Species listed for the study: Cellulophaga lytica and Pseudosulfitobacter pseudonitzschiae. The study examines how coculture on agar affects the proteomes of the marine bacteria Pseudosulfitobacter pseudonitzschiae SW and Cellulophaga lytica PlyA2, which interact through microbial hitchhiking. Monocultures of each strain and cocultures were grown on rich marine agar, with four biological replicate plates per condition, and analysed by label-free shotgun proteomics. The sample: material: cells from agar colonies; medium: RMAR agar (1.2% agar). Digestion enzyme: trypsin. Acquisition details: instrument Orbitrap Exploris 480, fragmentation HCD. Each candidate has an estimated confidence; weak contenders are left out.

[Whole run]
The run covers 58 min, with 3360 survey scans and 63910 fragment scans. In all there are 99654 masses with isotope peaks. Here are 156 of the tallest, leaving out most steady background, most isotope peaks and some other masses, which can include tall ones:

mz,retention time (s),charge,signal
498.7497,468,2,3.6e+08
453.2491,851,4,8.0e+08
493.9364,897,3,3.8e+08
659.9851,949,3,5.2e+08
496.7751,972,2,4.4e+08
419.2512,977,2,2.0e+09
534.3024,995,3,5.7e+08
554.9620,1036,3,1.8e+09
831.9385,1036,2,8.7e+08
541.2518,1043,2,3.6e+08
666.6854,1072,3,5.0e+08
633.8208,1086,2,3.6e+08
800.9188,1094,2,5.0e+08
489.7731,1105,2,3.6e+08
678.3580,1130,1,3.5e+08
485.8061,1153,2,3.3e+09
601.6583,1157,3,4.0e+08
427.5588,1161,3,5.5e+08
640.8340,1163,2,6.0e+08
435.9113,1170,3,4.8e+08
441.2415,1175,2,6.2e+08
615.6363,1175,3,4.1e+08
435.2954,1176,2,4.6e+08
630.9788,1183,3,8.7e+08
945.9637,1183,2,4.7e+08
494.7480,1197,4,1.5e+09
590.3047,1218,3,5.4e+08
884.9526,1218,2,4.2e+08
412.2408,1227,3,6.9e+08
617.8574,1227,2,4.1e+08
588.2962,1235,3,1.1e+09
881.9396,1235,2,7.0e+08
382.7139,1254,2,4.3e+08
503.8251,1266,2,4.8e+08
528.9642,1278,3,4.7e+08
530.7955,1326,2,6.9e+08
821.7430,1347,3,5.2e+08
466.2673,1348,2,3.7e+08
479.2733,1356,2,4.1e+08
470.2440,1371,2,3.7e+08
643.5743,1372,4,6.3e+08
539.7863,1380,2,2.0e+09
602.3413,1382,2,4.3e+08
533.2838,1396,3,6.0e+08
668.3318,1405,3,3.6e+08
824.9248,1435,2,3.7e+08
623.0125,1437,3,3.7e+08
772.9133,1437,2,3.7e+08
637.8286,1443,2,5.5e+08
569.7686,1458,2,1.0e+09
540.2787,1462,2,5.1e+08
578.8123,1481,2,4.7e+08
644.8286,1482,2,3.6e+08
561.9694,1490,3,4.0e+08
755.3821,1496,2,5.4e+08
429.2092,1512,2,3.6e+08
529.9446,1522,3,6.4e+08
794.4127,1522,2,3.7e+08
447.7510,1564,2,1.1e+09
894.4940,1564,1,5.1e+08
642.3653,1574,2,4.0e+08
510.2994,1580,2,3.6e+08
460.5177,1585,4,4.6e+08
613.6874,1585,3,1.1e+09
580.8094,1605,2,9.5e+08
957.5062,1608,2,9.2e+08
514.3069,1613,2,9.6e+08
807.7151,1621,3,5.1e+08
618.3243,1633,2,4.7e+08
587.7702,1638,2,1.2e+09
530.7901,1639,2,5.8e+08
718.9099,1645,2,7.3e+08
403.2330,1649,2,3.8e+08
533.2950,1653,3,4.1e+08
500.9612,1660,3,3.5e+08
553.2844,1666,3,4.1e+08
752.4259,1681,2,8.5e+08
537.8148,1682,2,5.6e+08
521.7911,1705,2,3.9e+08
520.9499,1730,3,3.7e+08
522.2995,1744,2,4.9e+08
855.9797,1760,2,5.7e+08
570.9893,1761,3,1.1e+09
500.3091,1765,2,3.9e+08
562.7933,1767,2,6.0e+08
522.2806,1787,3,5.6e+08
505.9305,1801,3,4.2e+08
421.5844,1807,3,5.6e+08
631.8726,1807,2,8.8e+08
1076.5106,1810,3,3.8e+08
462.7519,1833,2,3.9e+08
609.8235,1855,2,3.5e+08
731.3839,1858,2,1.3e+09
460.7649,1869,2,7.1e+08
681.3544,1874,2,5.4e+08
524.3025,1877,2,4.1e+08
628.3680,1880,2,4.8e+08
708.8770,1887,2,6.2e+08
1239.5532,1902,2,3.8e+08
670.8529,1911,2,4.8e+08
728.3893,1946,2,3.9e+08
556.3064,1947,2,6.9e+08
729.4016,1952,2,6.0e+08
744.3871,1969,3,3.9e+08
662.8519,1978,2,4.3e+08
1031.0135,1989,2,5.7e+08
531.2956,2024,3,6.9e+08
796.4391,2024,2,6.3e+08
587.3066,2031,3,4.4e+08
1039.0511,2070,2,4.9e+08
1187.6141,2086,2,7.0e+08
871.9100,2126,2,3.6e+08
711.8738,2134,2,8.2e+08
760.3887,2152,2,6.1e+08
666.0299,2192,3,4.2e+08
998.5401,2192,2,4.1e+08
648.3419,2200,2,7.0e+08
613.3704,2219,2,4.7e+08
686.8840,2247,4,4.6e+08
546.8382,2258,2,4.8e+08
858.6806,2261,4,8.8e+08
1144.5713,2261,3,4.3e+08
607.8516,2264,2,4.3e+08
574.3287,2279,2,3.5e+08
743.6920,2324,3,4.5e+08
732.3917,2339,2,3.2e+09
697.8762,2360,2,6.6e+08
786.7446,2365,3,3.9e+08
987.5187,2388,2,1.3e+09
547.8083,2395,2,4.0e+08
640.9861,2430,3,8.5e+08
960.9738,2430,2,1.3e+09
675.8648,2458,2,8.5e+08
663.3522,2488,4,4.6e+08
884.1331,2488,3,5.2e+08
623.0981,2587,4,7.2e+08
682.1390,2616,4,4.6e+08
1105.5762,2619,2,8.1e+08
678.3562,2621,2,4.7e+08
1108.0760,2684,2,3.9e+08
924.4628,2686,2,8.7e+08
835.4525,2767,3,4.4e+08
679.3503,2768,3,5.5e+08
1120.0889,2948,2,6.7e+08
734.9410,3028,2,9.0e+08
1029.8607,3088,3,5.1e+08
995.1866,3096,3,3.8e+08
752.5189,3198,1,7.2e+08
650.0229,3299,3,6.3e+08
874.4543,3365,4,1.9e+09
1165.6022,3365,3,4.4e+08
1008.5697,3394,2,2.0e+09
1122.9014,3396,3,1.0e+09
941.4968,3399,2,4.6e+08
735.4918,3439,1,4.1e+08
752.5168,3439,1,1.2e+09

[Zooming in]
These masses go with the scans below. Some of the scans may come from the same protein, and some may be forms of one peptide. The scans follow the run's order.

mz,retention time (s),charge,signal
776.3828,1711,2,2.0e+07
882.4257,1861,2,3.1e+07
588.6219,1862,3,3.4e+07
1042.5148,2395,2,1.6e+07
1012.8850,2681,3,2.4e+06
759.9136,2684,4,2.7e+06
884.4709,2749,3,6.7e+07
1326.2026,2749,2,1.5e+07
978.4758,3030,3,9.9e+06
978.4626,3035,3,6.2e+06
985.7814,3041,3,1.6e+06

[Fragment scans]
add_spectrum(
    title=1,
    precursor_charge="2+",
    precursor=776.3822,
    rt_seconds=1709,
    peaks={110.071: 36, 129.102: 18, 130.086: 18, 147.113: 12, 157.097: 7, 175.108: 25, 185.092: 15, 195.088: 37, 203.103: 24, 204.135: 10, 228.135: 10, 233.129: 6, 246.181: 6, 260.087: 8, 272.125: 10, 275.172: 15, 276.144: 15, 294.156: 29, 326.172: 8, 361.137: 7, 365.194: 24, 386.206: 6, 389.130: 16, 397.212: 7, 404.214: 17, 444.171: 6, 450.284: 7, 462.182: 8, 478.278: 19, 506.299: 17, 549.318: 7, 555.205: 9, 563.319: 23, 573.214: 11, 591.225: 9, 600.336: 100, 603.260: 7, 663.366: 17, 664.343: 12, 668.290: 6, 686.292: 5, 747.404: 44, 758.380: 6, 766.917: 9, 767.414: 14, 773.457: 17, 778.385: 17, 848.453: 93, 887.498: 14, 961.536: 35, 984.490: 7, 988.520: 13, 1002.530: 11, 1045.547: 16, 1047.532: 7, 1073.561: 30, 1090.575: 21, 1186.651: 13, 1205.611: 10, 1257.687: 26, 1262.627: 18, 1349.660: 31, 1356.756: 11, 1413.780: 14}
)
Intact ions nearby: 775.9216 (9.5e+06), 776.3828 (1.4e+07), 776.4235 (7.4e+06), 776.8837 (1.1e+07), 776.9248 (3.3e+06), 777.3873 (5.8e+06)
Interpretation: TTSGDEITFPVEAGK
Reliability: near certain
Interpreted peaks: 129.10 [y1-H2O] | 130.09 [y1-NH3] | 147.11 [y1] | 175.11 [a2] | 185.09 [b2-H2O] | 203.10 [b2] | 204.14 [y2] | 260.09 [SGD internal] | 272.13 [b3-H2O] | 275.17 [y3] | 326.17 [PVE internal] | 361.14 [TSGD internal] | 386.21 [y4-H2O] | 389.13 [SGDE internal] | 397.21 [PVEA internal] | 404.21 [y4] | 444.17 [b5-H2O] | 462.18 [b5] | 573.21 [b6-H2O] | 591.23 [b6] | 600.34 [y6] | 747.40 [y7] | 848.45 [y8] | 961.54 [y9] | 1073.56 [y10-NH3] | 1090.58 [y10] | 1205.61 [y11] | 1262.63 [y12] | 1349.66 [y13]
Probable second peptide in the scan: HGVAIADNPLGPYVK, 2+, precursor 775.92. Ions: 195.09 [b2] | 246.18 [y2] | 294.16 [b3] | 365.19 [b4] | 478.28 [b5] | 506.30 [y4] | 549.32 [b6] | 563.32 [y5] | 664.34 [b7] | 773.46 [y7] | 778.39 [b8] | 887.50 [y8] | 988.52 [b10] | 1002.53 [y9] | 1045.55 [b11] | 1186.65 [y11] | 1257.69 [y12] | 1356.76 [y13] | 1413.78 [y14]

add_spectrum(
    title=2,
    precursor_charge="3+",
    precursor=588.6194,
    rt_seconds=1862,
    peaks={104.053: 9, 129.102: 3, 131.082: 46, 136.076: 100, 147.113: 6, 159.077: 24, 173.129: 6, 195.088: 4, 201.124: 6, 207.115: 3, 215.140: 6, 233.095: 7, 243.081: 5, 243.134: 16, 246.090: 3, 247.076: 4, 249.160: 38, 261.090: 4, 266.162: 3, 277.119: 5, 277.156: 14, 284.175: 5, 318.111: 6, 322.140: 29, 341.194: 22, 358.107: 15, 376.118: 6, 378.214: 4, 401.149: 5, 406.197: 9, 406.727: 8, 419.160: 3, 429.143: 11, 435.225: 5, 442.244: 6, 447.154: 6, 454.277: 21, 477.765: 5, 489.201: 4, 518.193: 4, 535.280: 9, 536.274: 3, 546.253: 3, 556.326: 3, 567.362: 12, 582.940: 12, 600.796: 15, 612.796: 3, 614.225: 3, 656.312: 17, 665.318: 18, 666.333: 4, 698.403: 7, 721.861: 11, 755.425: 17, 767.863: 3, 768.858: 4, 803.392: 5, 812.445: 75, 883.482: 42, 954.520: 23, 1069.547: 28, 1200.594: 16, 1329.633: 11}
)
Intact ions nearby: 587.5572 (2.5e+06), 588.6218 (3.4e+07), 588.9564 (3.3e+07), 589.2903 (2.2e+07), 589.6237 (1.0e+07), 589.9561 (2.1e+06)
Interpretation: SAYIEMDAAGGMIIGHK
Reliability: near certain
Interpreted peaks: 104.05 [immonium M] | 129.10 [y1-H2O] | 131.08 [a2] | 136.08 [immonium Y] | 147.11 [y1] | 159.08 [b2] | 195.09 [GH internal] | 215.14 [IE-CO internal] | 233.10 [EM-CO internal] | 243.08 [EM-H2O internal] | 243.13 [IE internal] | 246.09 [GGM internal] | 247.08 [MD internal] | 249.16 [YI-CO internal] | 261.09 [EM internal] | 266.16 [y2-H2O] | 277.16 [YI internal] | 284.18 [y2] | 318.11 [MDA internal] | 322.14 [b3] | 341.19 [y3] | 358.11 [EMD-H2O internal] | 376.12 [EMD internal] | 378.21 [y7++] | 406.20 [YIE internal] | 406.73 [y8++] | 435.23 [b4] | 442.24 [y9++] | 447.15 [EMDA internal] | 454.28 [y4] | 477.77 [y10++] | 489.20 [IEMD internal] | 535.28 [y11++] | 546.25 [b5-H2O] | 567.36 [y5] | 582.94 [prec-NH3+++] | 600.80 [y12++] | 656.31 [y13-H2O++] | 665.32 [y13++] | 698.40 [y6] | 721.86 [y14++] | 755.43 [y7] | 803.39 [y15++] | 812.45 [y8] | 883.48 [y9] | 954.52 [y10] | 1069.55 [y11] | 1200.59 [y12] | 1329.63 [y13]

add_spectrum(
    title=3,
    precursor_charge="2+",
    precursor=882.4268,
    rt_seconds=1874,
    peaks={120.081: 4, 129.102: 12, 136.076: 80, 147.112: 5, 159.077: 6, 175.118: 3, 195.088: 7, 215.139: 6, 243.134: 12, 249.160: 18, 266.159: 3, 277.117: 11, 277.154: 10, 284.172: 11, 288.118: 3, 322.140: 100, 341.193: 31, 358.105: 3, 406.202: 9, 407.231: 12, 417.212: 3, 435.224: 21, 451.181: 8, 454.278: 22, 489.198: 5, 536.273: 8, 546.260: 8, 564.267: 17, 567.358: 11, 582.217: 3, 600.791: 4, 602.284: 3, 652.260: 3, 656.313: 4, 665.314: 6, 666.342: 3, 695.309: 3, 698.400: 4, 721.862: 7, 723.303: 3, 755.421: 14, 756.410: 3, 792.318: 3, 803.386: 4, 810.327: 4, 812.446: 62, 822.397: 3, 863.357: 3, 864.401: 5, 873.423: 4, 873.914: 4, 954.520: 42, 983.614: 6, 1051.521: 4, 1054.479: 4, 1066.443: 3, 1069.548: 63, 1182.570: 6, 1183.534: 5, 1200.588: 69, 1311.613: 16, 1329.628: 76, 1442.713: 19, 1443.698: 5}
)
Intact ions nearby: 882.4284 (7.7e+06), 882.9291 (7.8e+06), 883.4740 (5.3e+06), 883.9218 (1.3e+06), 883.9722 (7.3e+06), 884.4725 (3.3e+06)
Same neutral mass as scan 2, at another charge and at about the same time. Recurring here: that scan's y10, y11, y12, y12++, y13, y13++, y14++ and y15++.
Interpretation: SAYIEMDAAGGMIIGHK
Reliability: near certain
Interpreted peaks: 129.10 [y1-H2O] | 136.08 [immonium Y] | 147.11 [y1] | 159.08 [b2] | 195.09 [GH internal] | 215.14 [IE-CO internal] | 243.13 [IE internal] | 249.16 [YI-CO internal] | 266.16 [y2-H2O] | 277.15 [YI internal] | 284.17 [y2] | 322.14 [b3] | 341.19 [y3] | 407.23 [a4] | 417.21 [b4-H2O] | 435.22 [b4] | 454.28 [y4] | 489.20 [IEMD internal] | 536.27 [a5] | 546.26 [b5-H2O] | 564.27 [b5] | 567.36 [y5] | 600.79 [y12++] | 656.31 [y13-H2O++] | 665.31 [y13++] | 695.31 [b6] | 698.40 [y6] | 721.86 [y14++] | 755.42 [y7] | 792.32 [b7-H2O] | 803.39 [y15++] | 810.33 [b7] | 812.45 [y8] | 863.36 [b8-H2O] | 873.42 [prec-H2O++] | 873.91 [prec-NH3++] | 954.52 [y10] | 1066.44 [b11] | 1069.55 [y11] | 1182.57 [y12-H2O] | 1200.59 [y12] | 1311.61 [y13-H2O] | 1329.63 [y13] | 1442.71 [y14]

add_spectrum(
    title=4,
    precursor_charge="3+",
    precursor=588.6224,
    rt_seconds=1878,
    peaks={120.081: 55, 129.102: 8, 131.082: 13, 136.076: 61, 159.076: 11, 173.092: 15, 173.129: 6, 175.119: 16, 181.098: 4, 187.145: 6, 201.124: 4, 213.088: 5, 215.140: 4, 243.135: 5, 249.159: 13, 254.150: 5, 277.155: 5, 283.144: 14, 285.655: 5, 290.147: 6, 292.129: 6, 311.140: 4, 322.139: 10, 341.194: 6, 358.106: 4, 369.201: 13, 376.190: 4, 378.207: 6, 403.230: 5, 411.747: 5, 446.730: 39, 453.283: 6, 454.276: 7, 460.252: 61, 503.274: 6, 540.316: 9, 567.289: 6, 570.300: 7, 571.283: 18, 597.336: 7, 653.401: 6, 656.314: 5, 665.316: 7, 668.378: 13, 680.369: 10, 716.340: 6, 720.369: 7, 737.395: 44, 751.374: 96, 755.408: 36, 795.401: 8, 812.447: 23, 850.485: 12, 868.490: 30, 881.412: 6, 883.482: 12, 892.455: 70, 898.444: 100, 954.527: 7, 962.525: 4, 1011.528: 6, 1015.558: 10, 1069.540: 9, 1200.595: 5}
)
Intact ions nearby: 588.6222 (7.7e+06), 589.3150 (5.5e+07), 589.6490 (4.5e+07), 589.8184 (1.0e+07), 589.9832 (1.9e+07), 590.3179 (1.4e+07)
Same neutral mass as scan 3, at another charge and at about the same time. Recurring here: that scan's b3, y3, y4, y8, y10, y11, y12 and y13++.
Interpretation: SAYIEMDAAGGMIIGHK
Reliability: near certain
Interpreted peaks: 129.10 [y1-H2O] | 131.08 [a2] | 136.08 [immonium Y] | 159.08 [b2] | 322.14 [b3] | 341.19 [y3] | 454.28 [y4] | 656.31 [y13-H2O++] | 665.32 [y13++] | 812.45 [y8] | 883.48 [y9] | 954.53 [y10] | 1069.54 [y11] | 1200.60 [y12]
Probable second peptide in the scan: NTKGPVASIFYQGLDR, 3+, precursor 589.31. Ions: 175.12 [y1] | 290.15 [y2] | 403.23 [y3] | 460.25 [y4] | 597.34 [b6] | 751.37 [y6] | 755.41 [b8] | 868.49 [b9] | 898.44 [y7] | 1011.53 [y8] | 1015.56 [b10]

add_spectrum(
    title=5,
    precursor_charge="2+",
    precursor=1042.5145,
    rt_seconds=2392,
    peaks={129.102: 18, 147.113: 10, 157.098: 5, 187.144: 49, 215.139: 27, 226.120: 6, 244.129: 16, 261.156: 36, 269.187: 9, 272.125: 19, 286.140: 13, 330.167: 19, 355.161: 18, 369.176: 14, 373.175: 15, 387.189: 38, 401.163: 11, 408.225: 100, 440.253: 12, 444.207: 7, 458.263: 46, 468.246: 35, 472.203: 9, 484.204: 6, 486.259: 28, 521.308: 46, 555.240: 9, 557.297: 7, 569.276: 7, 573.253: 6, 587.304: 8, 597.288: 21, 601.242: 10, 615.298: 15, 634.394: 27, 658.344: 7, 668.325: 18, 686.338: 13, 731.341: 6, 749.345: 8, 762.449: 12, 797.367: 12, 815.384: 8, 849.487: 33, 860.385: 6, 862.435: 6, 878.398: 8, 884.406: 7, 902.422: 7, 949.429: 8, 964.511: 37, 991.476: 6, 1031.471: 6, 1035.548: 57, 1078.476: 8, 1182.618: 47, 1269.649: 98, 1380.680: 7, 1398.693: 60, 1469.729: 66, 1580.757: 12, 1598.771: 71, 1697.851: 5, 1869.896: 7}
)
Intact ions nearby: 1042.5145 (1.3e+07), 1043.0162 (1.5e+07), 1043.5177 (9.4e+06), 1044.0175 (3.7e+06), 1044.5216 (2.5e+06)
Interpretation: TLDGVEAESFADSQLIFNK
Reliability: near certain
Interpreted peaks: 129.10 [y1-H2O] | 147.11 [y1] | 157.10 [GV internal] | 187.14 [a2] | 215.14 [b2] | 244.13 [y2-NH3] | 261.16 [y2] | 272.13 [DGV internal] | 286.14 [LDG internal] | 330.17 [b3] | 369.18 [b4-H2O] | 387.19 [b4] | 408.23 [y3] | 444.21 [DSQL internal] | 458.26 [a5] | 468.25 [b5-H2O] | 486.26 [b5] | 521.31 [y4] | 587.30 [a6] | 597.29 [b6-H2O] | 615.30 [b6] | 634.39 [y5] | 658.34 [a7] | 668.33 [b7-H2O] | 686.34 [b7] | 762.45 [y6] | 797.37 [b8-H2O] | 815.38 [b8] | 849.49 [y7] | 884.41 [b9-H2O] | 964.51 [y8] | 1031.47 [b10-H2O] | 1035.55 [y9] | 1182.62 [y10] | 1269.65 [y11] | 1380.68 [y12-H2O] | 1398.69 [y12] | 1469.73 [y13] | 1580.76 [y14-H2O] | 1598.77 [y14] | 1697.85 [y15] | 1869.90 [y17]

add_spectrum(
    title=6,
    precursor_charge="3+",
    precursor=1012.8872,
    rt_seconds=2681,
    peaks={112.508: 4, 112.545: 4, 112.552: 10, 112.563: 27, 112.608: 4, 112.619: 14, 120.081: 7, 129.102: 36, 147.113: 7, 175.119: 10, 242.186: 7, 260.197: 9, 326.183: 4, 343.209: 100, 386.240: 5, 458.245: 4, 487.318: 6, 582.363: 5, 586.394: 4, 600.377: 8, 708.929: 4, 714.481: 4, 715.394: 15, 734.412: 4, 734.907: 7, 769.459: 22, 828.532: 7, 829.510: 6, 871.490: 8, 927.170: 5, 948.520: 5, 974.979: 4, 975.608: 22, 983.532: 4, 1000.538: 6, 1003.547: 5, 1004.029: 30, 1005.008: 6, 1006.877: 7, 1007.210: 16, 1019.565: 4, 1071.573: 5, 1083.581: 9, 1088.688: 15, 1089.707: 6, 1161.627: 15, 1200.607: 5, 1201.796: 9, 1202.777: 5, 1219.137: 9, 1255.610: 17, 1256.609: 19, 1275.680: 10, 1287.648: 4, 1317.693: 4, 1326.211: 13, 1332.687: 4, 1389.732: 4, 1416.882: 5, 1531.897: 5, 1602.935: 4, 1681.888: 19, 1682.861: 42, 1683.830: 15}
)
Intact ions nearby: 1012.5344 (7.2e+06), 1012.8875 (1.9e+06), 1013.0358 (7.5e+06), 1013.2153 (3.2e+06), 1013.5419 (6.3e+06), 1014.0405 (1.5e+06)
Interpretation: GSLKTLDGVEAESFADSQLIFNKVNILK
Reliability: near certain
Interpreted peaks: 120.08 [immonium F] | 129.10 [y1-H2O] | 147.11 [y1] | 242.19 [y2-H2O] | 260.20 [y2] | 386.24 [b4] | 487.32 [y4] | 582.36 [b6-H2O] | 586.39 [y5] | 600.38 [b6] | 708.93 [y12++] | 714.48 [y6] | 715.39 [b7] | 828.53 [y7] | 871.49 [b9] | 927.17 [y25+++] | 974.98 [b19++] | 975.61 [y8] | 983.53 [y17++] | 1000.54 [b10] | 1006.88 [prec-H2O+++] | 1007.21 [prec-NH3+++] | 1071.57 [b11] | 1083.58 [y19++] | 1088.69 [y9] | 1161.63 [y21++] | 1200.61 [b12] | 1219.14 [y22++] | 1275.68 [b24++] | 1287.65 [b13] | 1317.69 [y24-NH3++] | 1326.21 [y24++] | 1332.69 [b25++] | 1416.88 [y12] | 1531.90 [y13] | 1602.94 [y14]

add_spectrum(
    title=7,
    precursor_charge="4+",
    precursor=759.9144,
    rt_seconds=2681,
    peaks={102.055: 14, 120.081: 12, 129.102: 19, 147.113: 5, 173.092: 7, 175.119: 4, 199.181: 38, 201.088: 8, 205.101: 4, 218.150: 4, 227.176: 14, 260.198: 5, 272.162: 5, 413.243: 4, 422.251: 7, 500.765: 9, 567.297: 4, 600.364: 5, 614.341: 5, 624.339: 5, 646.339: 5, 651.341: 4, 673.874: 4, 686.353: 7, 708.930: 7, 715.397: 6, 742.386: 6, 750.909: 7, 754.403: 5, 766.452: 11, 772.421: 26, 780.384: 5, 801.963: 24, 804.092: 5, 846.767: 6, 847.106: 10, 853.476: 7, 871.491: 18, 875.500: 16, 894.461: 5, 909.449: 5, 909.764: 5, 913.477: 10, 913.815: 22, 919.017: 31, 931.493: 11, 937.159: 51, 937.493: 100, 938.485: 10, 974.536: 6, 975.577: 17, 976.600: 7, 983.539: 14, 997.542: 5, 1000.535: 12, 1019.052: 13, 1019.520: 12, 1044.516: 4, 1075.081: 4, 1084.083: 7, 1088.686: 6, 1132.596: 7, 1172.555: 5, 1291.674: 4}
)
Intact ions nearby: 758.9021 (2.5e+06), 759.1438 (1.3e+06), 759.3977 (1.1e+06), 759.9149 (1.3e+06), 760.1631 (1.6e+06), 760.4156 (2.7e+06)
The same neutral mass as scan 6, in a different charge state and at about the same time. Shared peaks include that scan's b7, b9, b10, y1, y2, y9, y12++ and y17++.
Interpretation: GSLKTLDGVEAESFADSQLIFNKVNILK
Reliability: near certain
Interpreted peaks: 102.06 [immonium E] | 120.08 [immonium F] | 129.10 [y1-H2O] | 147.11 [y1] | 260.20 [y2] | 500.77 [b10++] | 600.36 [b6] | 708.93 [y12++] | 715.40 [b7] | 754.40 [b8-H2O] | 766.45 [y13++] | 772.42 [b8] | 801.96 [y14++] | 853.48 [b9-H2O] | 871.49 [b9] | 875.50 [y15++] | 919.02 [y16++] | 974.54 [y17-H2O++] | 983.54 [y17++] | 1000.54 [b10] | 1019.05 [y18++] | 1088.69 [y9]

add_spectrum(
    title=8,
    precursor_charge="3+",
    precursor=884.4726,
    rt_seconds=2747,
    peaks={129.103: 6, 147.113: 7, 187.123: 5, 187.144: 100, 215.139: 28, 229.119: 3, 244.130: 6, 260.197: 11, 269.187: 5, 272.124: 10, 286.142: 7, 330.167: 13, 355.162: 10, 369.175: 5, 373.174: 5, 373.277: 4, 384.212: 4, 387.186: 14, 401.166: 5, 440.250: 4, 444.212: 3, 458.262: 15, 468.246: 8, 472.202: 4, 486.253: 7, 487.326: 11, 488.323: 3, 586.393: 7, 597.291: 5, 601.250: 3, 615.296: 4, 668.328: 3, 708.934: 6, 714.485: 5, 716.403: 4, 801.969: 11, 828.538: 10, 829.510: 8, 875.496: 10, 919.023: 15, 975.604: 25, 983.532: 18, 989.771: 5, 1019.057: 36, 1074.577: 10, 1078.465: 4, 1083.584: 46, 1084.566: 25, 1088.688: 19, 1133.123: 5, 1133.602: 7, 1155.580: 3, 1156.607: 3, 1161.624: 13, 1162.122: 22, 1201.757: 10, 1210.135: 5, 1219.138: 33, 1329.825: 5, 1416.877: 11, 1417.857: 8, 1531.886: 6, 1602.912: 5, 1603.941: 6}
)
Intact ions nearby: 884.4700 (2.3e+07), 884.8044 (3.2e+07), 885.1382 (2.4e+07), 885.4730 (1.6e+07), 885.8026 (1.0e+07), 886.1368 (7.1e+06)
Relative to scan 7, this peptide measures about 385.23 Da lighter. Recurring here: that scan's y2, y9, y12++, y14++, y15++, y16++, y17++ and y18++. Moved by the same mass: scan 7's b7 to 330.17 (b3 here), b8 to 387.19 (b4 here), b9 to 486.25 (b5 here), b10 to 615.30 (b6 here).
Interpretation: TLDGVEAESFADSQLIFNKVNILK
Reliability: near certain
Interpreted peaks: 129.10 [y1-H2O] | 147.11 [y1] | 187.14 [y3++] | 215.14 [b2] | 229.12 [LD internal] | 260.20 [y2] | 272.12 [DGV internal] | 286.14 [LDG internal] | 330.17 [b3] | 369.18 [b4-H2O] | 373.28 [y3] | 387.19 [b4] | 401.17 [DGVE internal] | 444.21 [DSQL internal] | 458.26 [a5] | 468.25 [b5-H2O] | 486.25 [b5] | 487.33 [y4] | 586.39 [y5] | 597.29 [b6-H2O] | 615.30 [b6] | 668.33 [b7-H2O] | 708.93 [y12++] | 714.49 [y6] | 801.97 [y14++] | 828.54 [y7] | 875.50 [y15++] | 919.02 [y16++] | 975.60 [y8] | 983.53 [y17++] | 1019.06 [y18++] | 1074.58 [y19-H2O++] | 1083.58 [y19++] | 1088.69 [y9] | 1133.12 [y20++] | 1161.62 [y21++] | 1162.12 [y21++ 13C] | 1201.76 [y10] | 1210.14 [y22-H2O++] | 1219.14 [y22++] | 1329.83 [y11] | 1416.88 [y12] | 1531.89 [y13] | 1602.91 [y14]

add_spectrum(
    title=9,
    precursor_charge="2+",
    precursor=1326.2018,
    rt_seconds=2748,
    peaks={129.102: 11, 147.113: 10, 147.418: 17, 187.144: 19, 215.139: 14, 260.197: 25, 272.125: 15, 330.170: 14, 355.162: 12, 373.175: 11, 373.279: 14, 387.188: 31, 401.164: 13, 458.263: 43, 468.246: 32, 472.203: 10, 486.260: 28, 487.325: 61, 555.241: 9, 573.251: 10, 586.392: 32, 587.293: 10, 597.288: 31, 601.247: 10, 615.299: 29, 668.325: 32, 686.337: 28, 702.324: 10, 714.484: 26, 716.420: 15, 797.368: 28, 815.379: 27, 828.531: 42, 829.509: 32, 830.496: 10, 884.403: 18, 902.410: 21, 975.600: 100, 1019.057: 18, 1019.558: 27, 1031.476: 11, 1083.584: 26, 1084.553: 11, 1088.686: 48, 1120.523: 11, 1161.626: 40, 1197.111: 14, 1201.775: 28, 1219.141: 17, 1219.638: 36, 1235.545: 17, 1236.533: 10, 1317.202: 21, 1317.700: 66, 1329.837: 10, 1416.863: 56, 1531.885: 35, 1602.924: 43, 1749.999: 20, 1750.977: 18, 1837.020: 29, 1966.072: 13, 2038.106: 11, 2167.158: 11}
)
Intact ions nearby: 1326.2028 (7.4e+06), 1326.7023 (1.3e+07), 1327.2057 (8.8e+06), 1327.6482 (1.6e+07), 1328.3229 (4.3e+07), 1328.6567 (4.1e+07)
Same neutral mass as scan 8, in a different charge state and at about the same time. Recurring here: scan 8's y11, y12, y13, y14, y18++, y19++, y21++ and y22++.
Interpretation: TLDGVEAESFADSQLIFNKVNILK
Reliability: near certain
Interpreted peaks: 129.10 [y1-H2O] | 147.11 [y1] | 187.14 [a2] | 215.14 [b2] | 260.20 [y2] | 272.13 [DGV internal] | 330.17 [b3] | 373.28 [y3] | 387.19 [b4] | 401.16 [DGVE internal] | 458.26 [a5] | 468.25 [b5-H2O] | 486.26 [b5] | 487.33 [y4] | 586.39 [y5] | 597.29 [b6-H2O] | 615.30 [b6] | 668.33 [b7-H2O] | 686.34 [b7] | 714.48 [y6] | 797.37 [b8-H2O] | 815.38 [b8] | 828.53 [y7] | 884.40 [b9-H2O] | 902.41 [b9] | 975.60 [y8] | 1019.06 [y18++] | 1019.56 [y18++ 13C] | 1031.48 [b10-H2O] | 1083.58 [y19++] | 1088.69 [y9] | 1120.52 [b11] | 1161.63 [y21++] | 1201.78 [y10] | 1219.14 [y22++] | 1219.64 [y22++ 13C] | 1235.55 [b12] | 1317.20 [prec-H2O++] | 1317.70 [prec-NH3++] | 1329.84 [y11] | 1416.86 [y12] | 1531.89 [y13] | 1602.92 [y14] | 1750.00 [y15] | 1837.02 [y16] | 1966.07 [y17]

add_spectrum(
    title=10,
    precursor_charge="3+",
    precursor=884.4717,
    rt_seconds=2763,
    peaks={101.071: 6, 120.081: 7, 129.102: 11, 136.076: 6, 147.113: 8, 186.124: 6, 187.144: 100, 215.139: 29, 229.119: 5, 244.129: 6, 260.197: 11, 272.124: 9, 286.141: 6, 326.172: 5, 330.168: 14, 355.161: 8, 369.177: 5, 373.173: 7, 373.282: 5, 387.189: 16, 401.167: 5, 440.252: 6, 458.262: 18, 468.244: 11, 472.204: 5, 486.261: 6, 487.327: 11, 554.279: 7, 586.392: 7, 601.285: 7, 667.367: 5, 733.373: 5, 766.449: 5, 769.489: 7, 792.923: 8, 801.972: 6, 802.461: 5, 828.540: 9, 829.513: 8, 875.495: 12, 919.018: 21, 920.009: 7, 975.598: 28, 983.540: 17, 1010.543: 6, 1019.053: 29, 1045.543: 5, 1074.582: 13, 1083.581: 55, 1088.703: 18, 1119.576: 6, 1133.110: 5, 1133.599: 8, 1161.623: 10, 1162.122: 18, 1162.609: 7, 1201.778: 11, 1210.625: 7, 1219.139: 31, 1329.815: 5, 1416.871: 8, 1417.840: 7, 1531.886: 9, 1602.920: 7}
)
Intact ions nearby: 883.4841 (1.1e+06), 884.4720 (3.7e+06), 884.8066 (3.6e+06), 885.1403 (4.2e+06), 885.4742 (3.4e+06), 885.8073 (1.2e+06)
Same precursor as scan 8 and at about the same time. Recurring here: that scan's y15++, y16++, y17++, y18++, y19++, y20++, y21++ and y22++.
Interpretation: TLDGVEAESFADSQLIFNKVNILK
Reliability: near certain
Interpreted peaks: 101.07 [immonium Q] | 120.08 [immonium F] | 129.10 [y1-H2O] | 147.11 [y1] | 187.14 [y3++] | 215.14 [b2] | 229.12 [LD internal] | 260.20 [y2] | 272.12 [DGV internal] | 286.14 [LDG internal] | 330.17 [b3] | 369.18 [b4-H2O] | 373.28 [y3] | 387.19 [b4] | 401.17 [DGVE internal] | 458.26 [a5] | 468.24 [b5-H2O] | 486.26 [b5] | 487.33 [y4] | 586.39 [y5] | 766.45 [y13++] | 801.97 [y14++] | 828.54 [y7] | 875.50 [y15++] | 919.02 [y16++] | 975.60 [y8] | 983.54 [y17++] | 1010.54 [y18-NH3++] | 1019.05 [y18++] | 1074.58 [y19-H2O++] | 1083.58 [y19++] | 1088.70 [y9] | 1133.11 [y20++] | 1161.62 [y21++] | 1162.12 [y21++ 13C] | 1201.78 [y10] | 1210.63 [y22-NH3++] | 1219.14 [y22++] | 1329.82 [y11] | 1416.87 [y12] | 1531.89 [y13] | 1602.92 [y14]

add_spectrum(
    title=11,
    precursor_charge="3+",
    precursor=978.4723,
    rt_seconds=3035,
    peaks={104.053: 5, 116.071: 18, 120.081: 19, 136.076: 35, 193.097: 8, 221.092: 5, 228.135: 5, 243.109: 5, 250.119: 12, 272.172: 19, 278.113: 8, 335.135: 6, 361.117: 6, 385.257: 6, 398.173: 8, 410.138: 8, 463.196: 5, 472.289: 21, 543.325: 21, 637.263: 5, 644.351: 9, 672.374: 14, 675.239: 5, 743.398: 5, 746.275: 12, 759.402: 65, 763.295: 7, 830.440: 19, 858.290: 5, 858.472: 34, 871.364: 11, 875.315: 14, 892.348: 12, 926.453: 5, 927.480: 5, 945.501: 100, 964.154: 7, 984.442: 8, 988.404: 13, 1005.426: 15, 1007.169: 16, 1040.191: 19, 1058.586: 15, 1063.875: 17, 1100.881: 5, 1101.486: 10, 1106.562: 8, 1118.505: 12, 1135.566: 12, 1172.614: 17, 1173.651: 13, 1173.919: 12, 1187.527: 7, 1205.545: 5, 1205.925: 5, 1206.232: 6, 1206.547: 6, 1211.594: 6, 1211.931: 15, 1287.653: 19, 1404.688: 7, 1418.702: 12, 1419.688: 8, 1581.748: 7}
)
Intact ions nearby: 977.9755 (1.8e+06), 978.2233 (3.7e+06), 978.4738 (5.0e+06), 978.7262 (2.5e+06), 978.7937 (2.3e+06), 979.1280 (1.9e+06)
Interpretation: GYNQDNAEIISFYMDNLSVSEASLRP
Reliability: very likely
Interpreted peaks: 104.05 [immonium M] | 116.07 [y1] | 120.08 [immonium F] | 136.08 [immonium Y] | 193.10 [a2] | 221.09 [b2] | 228.14 [y4-NH3++] | 243.11 [NQ internal] | 250.12 [YN-CO internal] | 272.17 [y2] | 278.11 [YN internal] | 335.14 [b3] | 361.12 [MDN internal] | 385.26 [y3] | 398.17 [SFY internal] | 410.14 [YMD internal] | 463.20 [b4] | 472.29 [y4] | 543.33 [y5] | 672.37 [y6] | 675.24 [b6-NH3] | 746.28 [b7-NH3] | 759.40 [y7] | 763.30 [b7] | 858.47 [y8] | 875.32 [b8-NH3] | 892.35 [b8] | 927.48 [y9-H2O] | 945.50 [y9] | 988.40 [b9-NH3] | 1005.43 [b9] | 1058.59 [y10] | 1101.49 [b10-NH3] | 1118.51 [b10] | 1172.61 [y11] | 1187.53 [b11-H2O] | 1205.55 [b11] | 1206.55 [b11 13C] | 1287.65 [y12] | 1418.70 [y13] | 1581.75 [y14]

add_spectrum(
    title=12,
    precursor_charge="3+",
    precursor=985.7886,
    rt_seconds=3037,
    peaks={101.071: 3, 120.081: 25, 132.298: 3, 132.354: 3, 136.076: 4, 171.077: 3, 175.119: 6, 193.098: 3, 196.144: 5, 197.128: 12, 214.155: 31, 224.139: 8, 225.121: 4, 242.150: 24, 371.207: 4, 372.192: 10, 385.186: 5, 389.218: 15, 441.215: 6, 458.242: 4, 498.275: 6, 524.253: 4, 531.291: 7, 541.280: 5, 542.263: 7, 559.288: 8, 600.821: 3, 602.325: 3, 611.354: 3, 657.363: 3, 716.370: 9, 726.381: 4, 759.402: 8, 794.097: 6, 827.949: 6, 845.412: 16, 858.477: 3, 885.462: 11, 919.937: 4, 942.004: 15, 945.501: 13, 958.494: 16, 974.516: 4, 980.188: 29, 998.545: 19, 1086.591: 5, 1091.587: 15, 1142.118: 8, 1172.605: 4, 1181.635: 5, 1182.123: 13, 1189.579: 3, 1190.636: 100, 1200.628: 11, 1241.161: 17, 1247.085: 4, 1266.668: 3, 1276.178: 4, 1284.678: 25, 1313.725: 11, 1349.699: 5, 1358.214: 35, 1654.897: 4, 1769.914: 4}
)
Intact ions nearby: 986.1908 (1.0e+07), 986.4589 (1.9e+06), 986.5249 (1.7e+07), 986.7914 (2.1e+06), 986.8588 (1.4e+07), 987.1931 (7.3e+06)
Interpretation: GYNQDNAEIISFYMDNLSVSEASLRP + a sodium ion in place of a proton (+21.982 Da) (site open)
Reliability: toss-up
Interpreted peaks: 101.07 [immonium Q] | 120.08 [immonium F] | 136.08 [immonium Y] | 193.10 [a2] | 759.40 [y7] | 858.48 [y8] | 945.50 [y9] | 1189.58 [y21++] | 1247.09 [y22++]

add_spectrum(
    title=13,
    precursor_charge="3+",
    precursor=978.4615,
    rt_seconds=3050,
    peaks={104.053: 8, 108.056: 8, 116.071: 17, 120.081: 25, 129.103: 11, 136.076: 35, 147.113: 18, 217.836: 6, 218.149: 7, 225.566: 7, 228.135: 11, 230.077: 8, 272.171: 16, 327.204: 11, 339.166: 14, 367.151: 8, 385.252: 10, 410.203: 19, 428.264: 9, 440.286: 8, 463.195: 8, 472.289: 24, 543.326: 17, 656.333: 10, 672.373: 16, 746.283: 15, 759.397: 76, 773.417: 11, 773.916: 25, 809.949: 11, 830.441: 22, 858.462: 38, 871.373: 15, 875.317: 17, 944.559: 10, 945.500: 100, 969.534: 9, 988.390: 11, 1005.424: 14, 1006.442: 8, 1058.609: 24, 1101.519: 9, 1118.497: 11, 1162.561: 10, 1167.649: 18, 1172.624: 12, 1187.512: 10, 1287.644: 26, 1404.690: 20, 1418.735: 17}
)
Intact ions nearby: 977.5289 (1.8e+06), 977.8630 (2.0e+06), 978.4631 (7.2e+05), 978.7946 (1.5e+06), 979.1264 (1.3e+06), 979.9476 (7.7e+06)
The same precursor as scan 11 and at about the same time. Shared peaks include that scan's y4, y5, y6, y7, y8, y9, y11 and y12.
Interpretation: GYNQDNAEIISFYMDNLSVSEASLRP
Reliability: near certain
Interpreted peaks: 104.05 [immonium M] | 116.07 [y1] | 120.08 [immonium F] | 136.08 [immonium Y] | 228.14 [y4-NH3++] | 230.08 [DN internal] | 272.17 [y2] | 385.25 [y3] | 463.20 [b4] | 472.29 [y4] | 543.33 [y5] | 672.37 [y6] | 746.28 [b7-NH3] | 759.40 [y7] | 858.46 [y8] | 875.32 [b8-NH3] | 945.50 [y9] | 988.39 [b9-NH3] | 1005.42 [b9] | 1118.50 [b10] | 1172.62 [y11] | 1187.51 [b11-H2O] | 1287.64 [y12]

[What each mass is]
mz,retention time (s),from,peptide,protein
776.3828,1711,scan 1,TTSGDEITFPVEAGK,PKD/Chitinase domain-containing protein (F0RI25)
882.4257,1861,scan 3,SAYIEMDAAGGMIIGHK,PKD/Chitinase domain-containing protein (F0RI25)
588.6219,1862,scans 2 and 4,SAYIEMDAAGGMIIGHK,PKD/Chitinase domain-containing protein (F0RI25)
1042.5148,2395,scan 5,TLDGVEAESFADSQLIFNK,PKD/Chitinase domain-containing protein (F0RI25)
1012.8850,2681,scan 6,GSLKTLDGVEAESFADSQLIFNKVNILK,PKD/Chitinase domain-containing protein (F0RI25)
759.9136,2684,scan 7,GSLKTLDGVEAESFADSQLIFNKVNILK,PKD/Chitinase domain-containing protein (F0RI25)
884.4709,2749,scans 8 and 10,TLDGVEAESFADSQLIFNKVNILK,PKD/Chitinase domain-containing protein (F0RI25)
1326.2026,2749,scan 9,TLDGVEAESFADSQLIFNKVNILK,PKD/Chitinase domain-containing protein (F0RI25)
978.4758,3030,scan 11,GYNQDNAEIISFYMDNLSVSEASLRP,PKD/Chitinase domain-containing protein (F0RI25)
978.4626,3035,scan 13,GYNQDNAEIISFYMDNLSVSEASLRP,PKD/Chitinase domain-containing protein (F0RI25)
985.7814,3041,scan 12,"GYNQDNAEIISFYMDNLSVSEASLRP and a sodium ion in place of a proton (+21.982 Da), position not fixed by the fragments (only a guess)","PKD/Chitinase domain-containing protein (F0RI25), if the peptide is right"

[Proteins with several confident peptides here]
- Scans 1, 2, 3, 4, 5, 6, 7, 8, 9, 10, 11 and 13: 6 peptides of PKD/Chitinase domain-containing protein (Celly_2489, F0RI25). These scans cover residues 321-348, 392-423 and 496-521 of its 521 residues. Scan 12 may belong here too.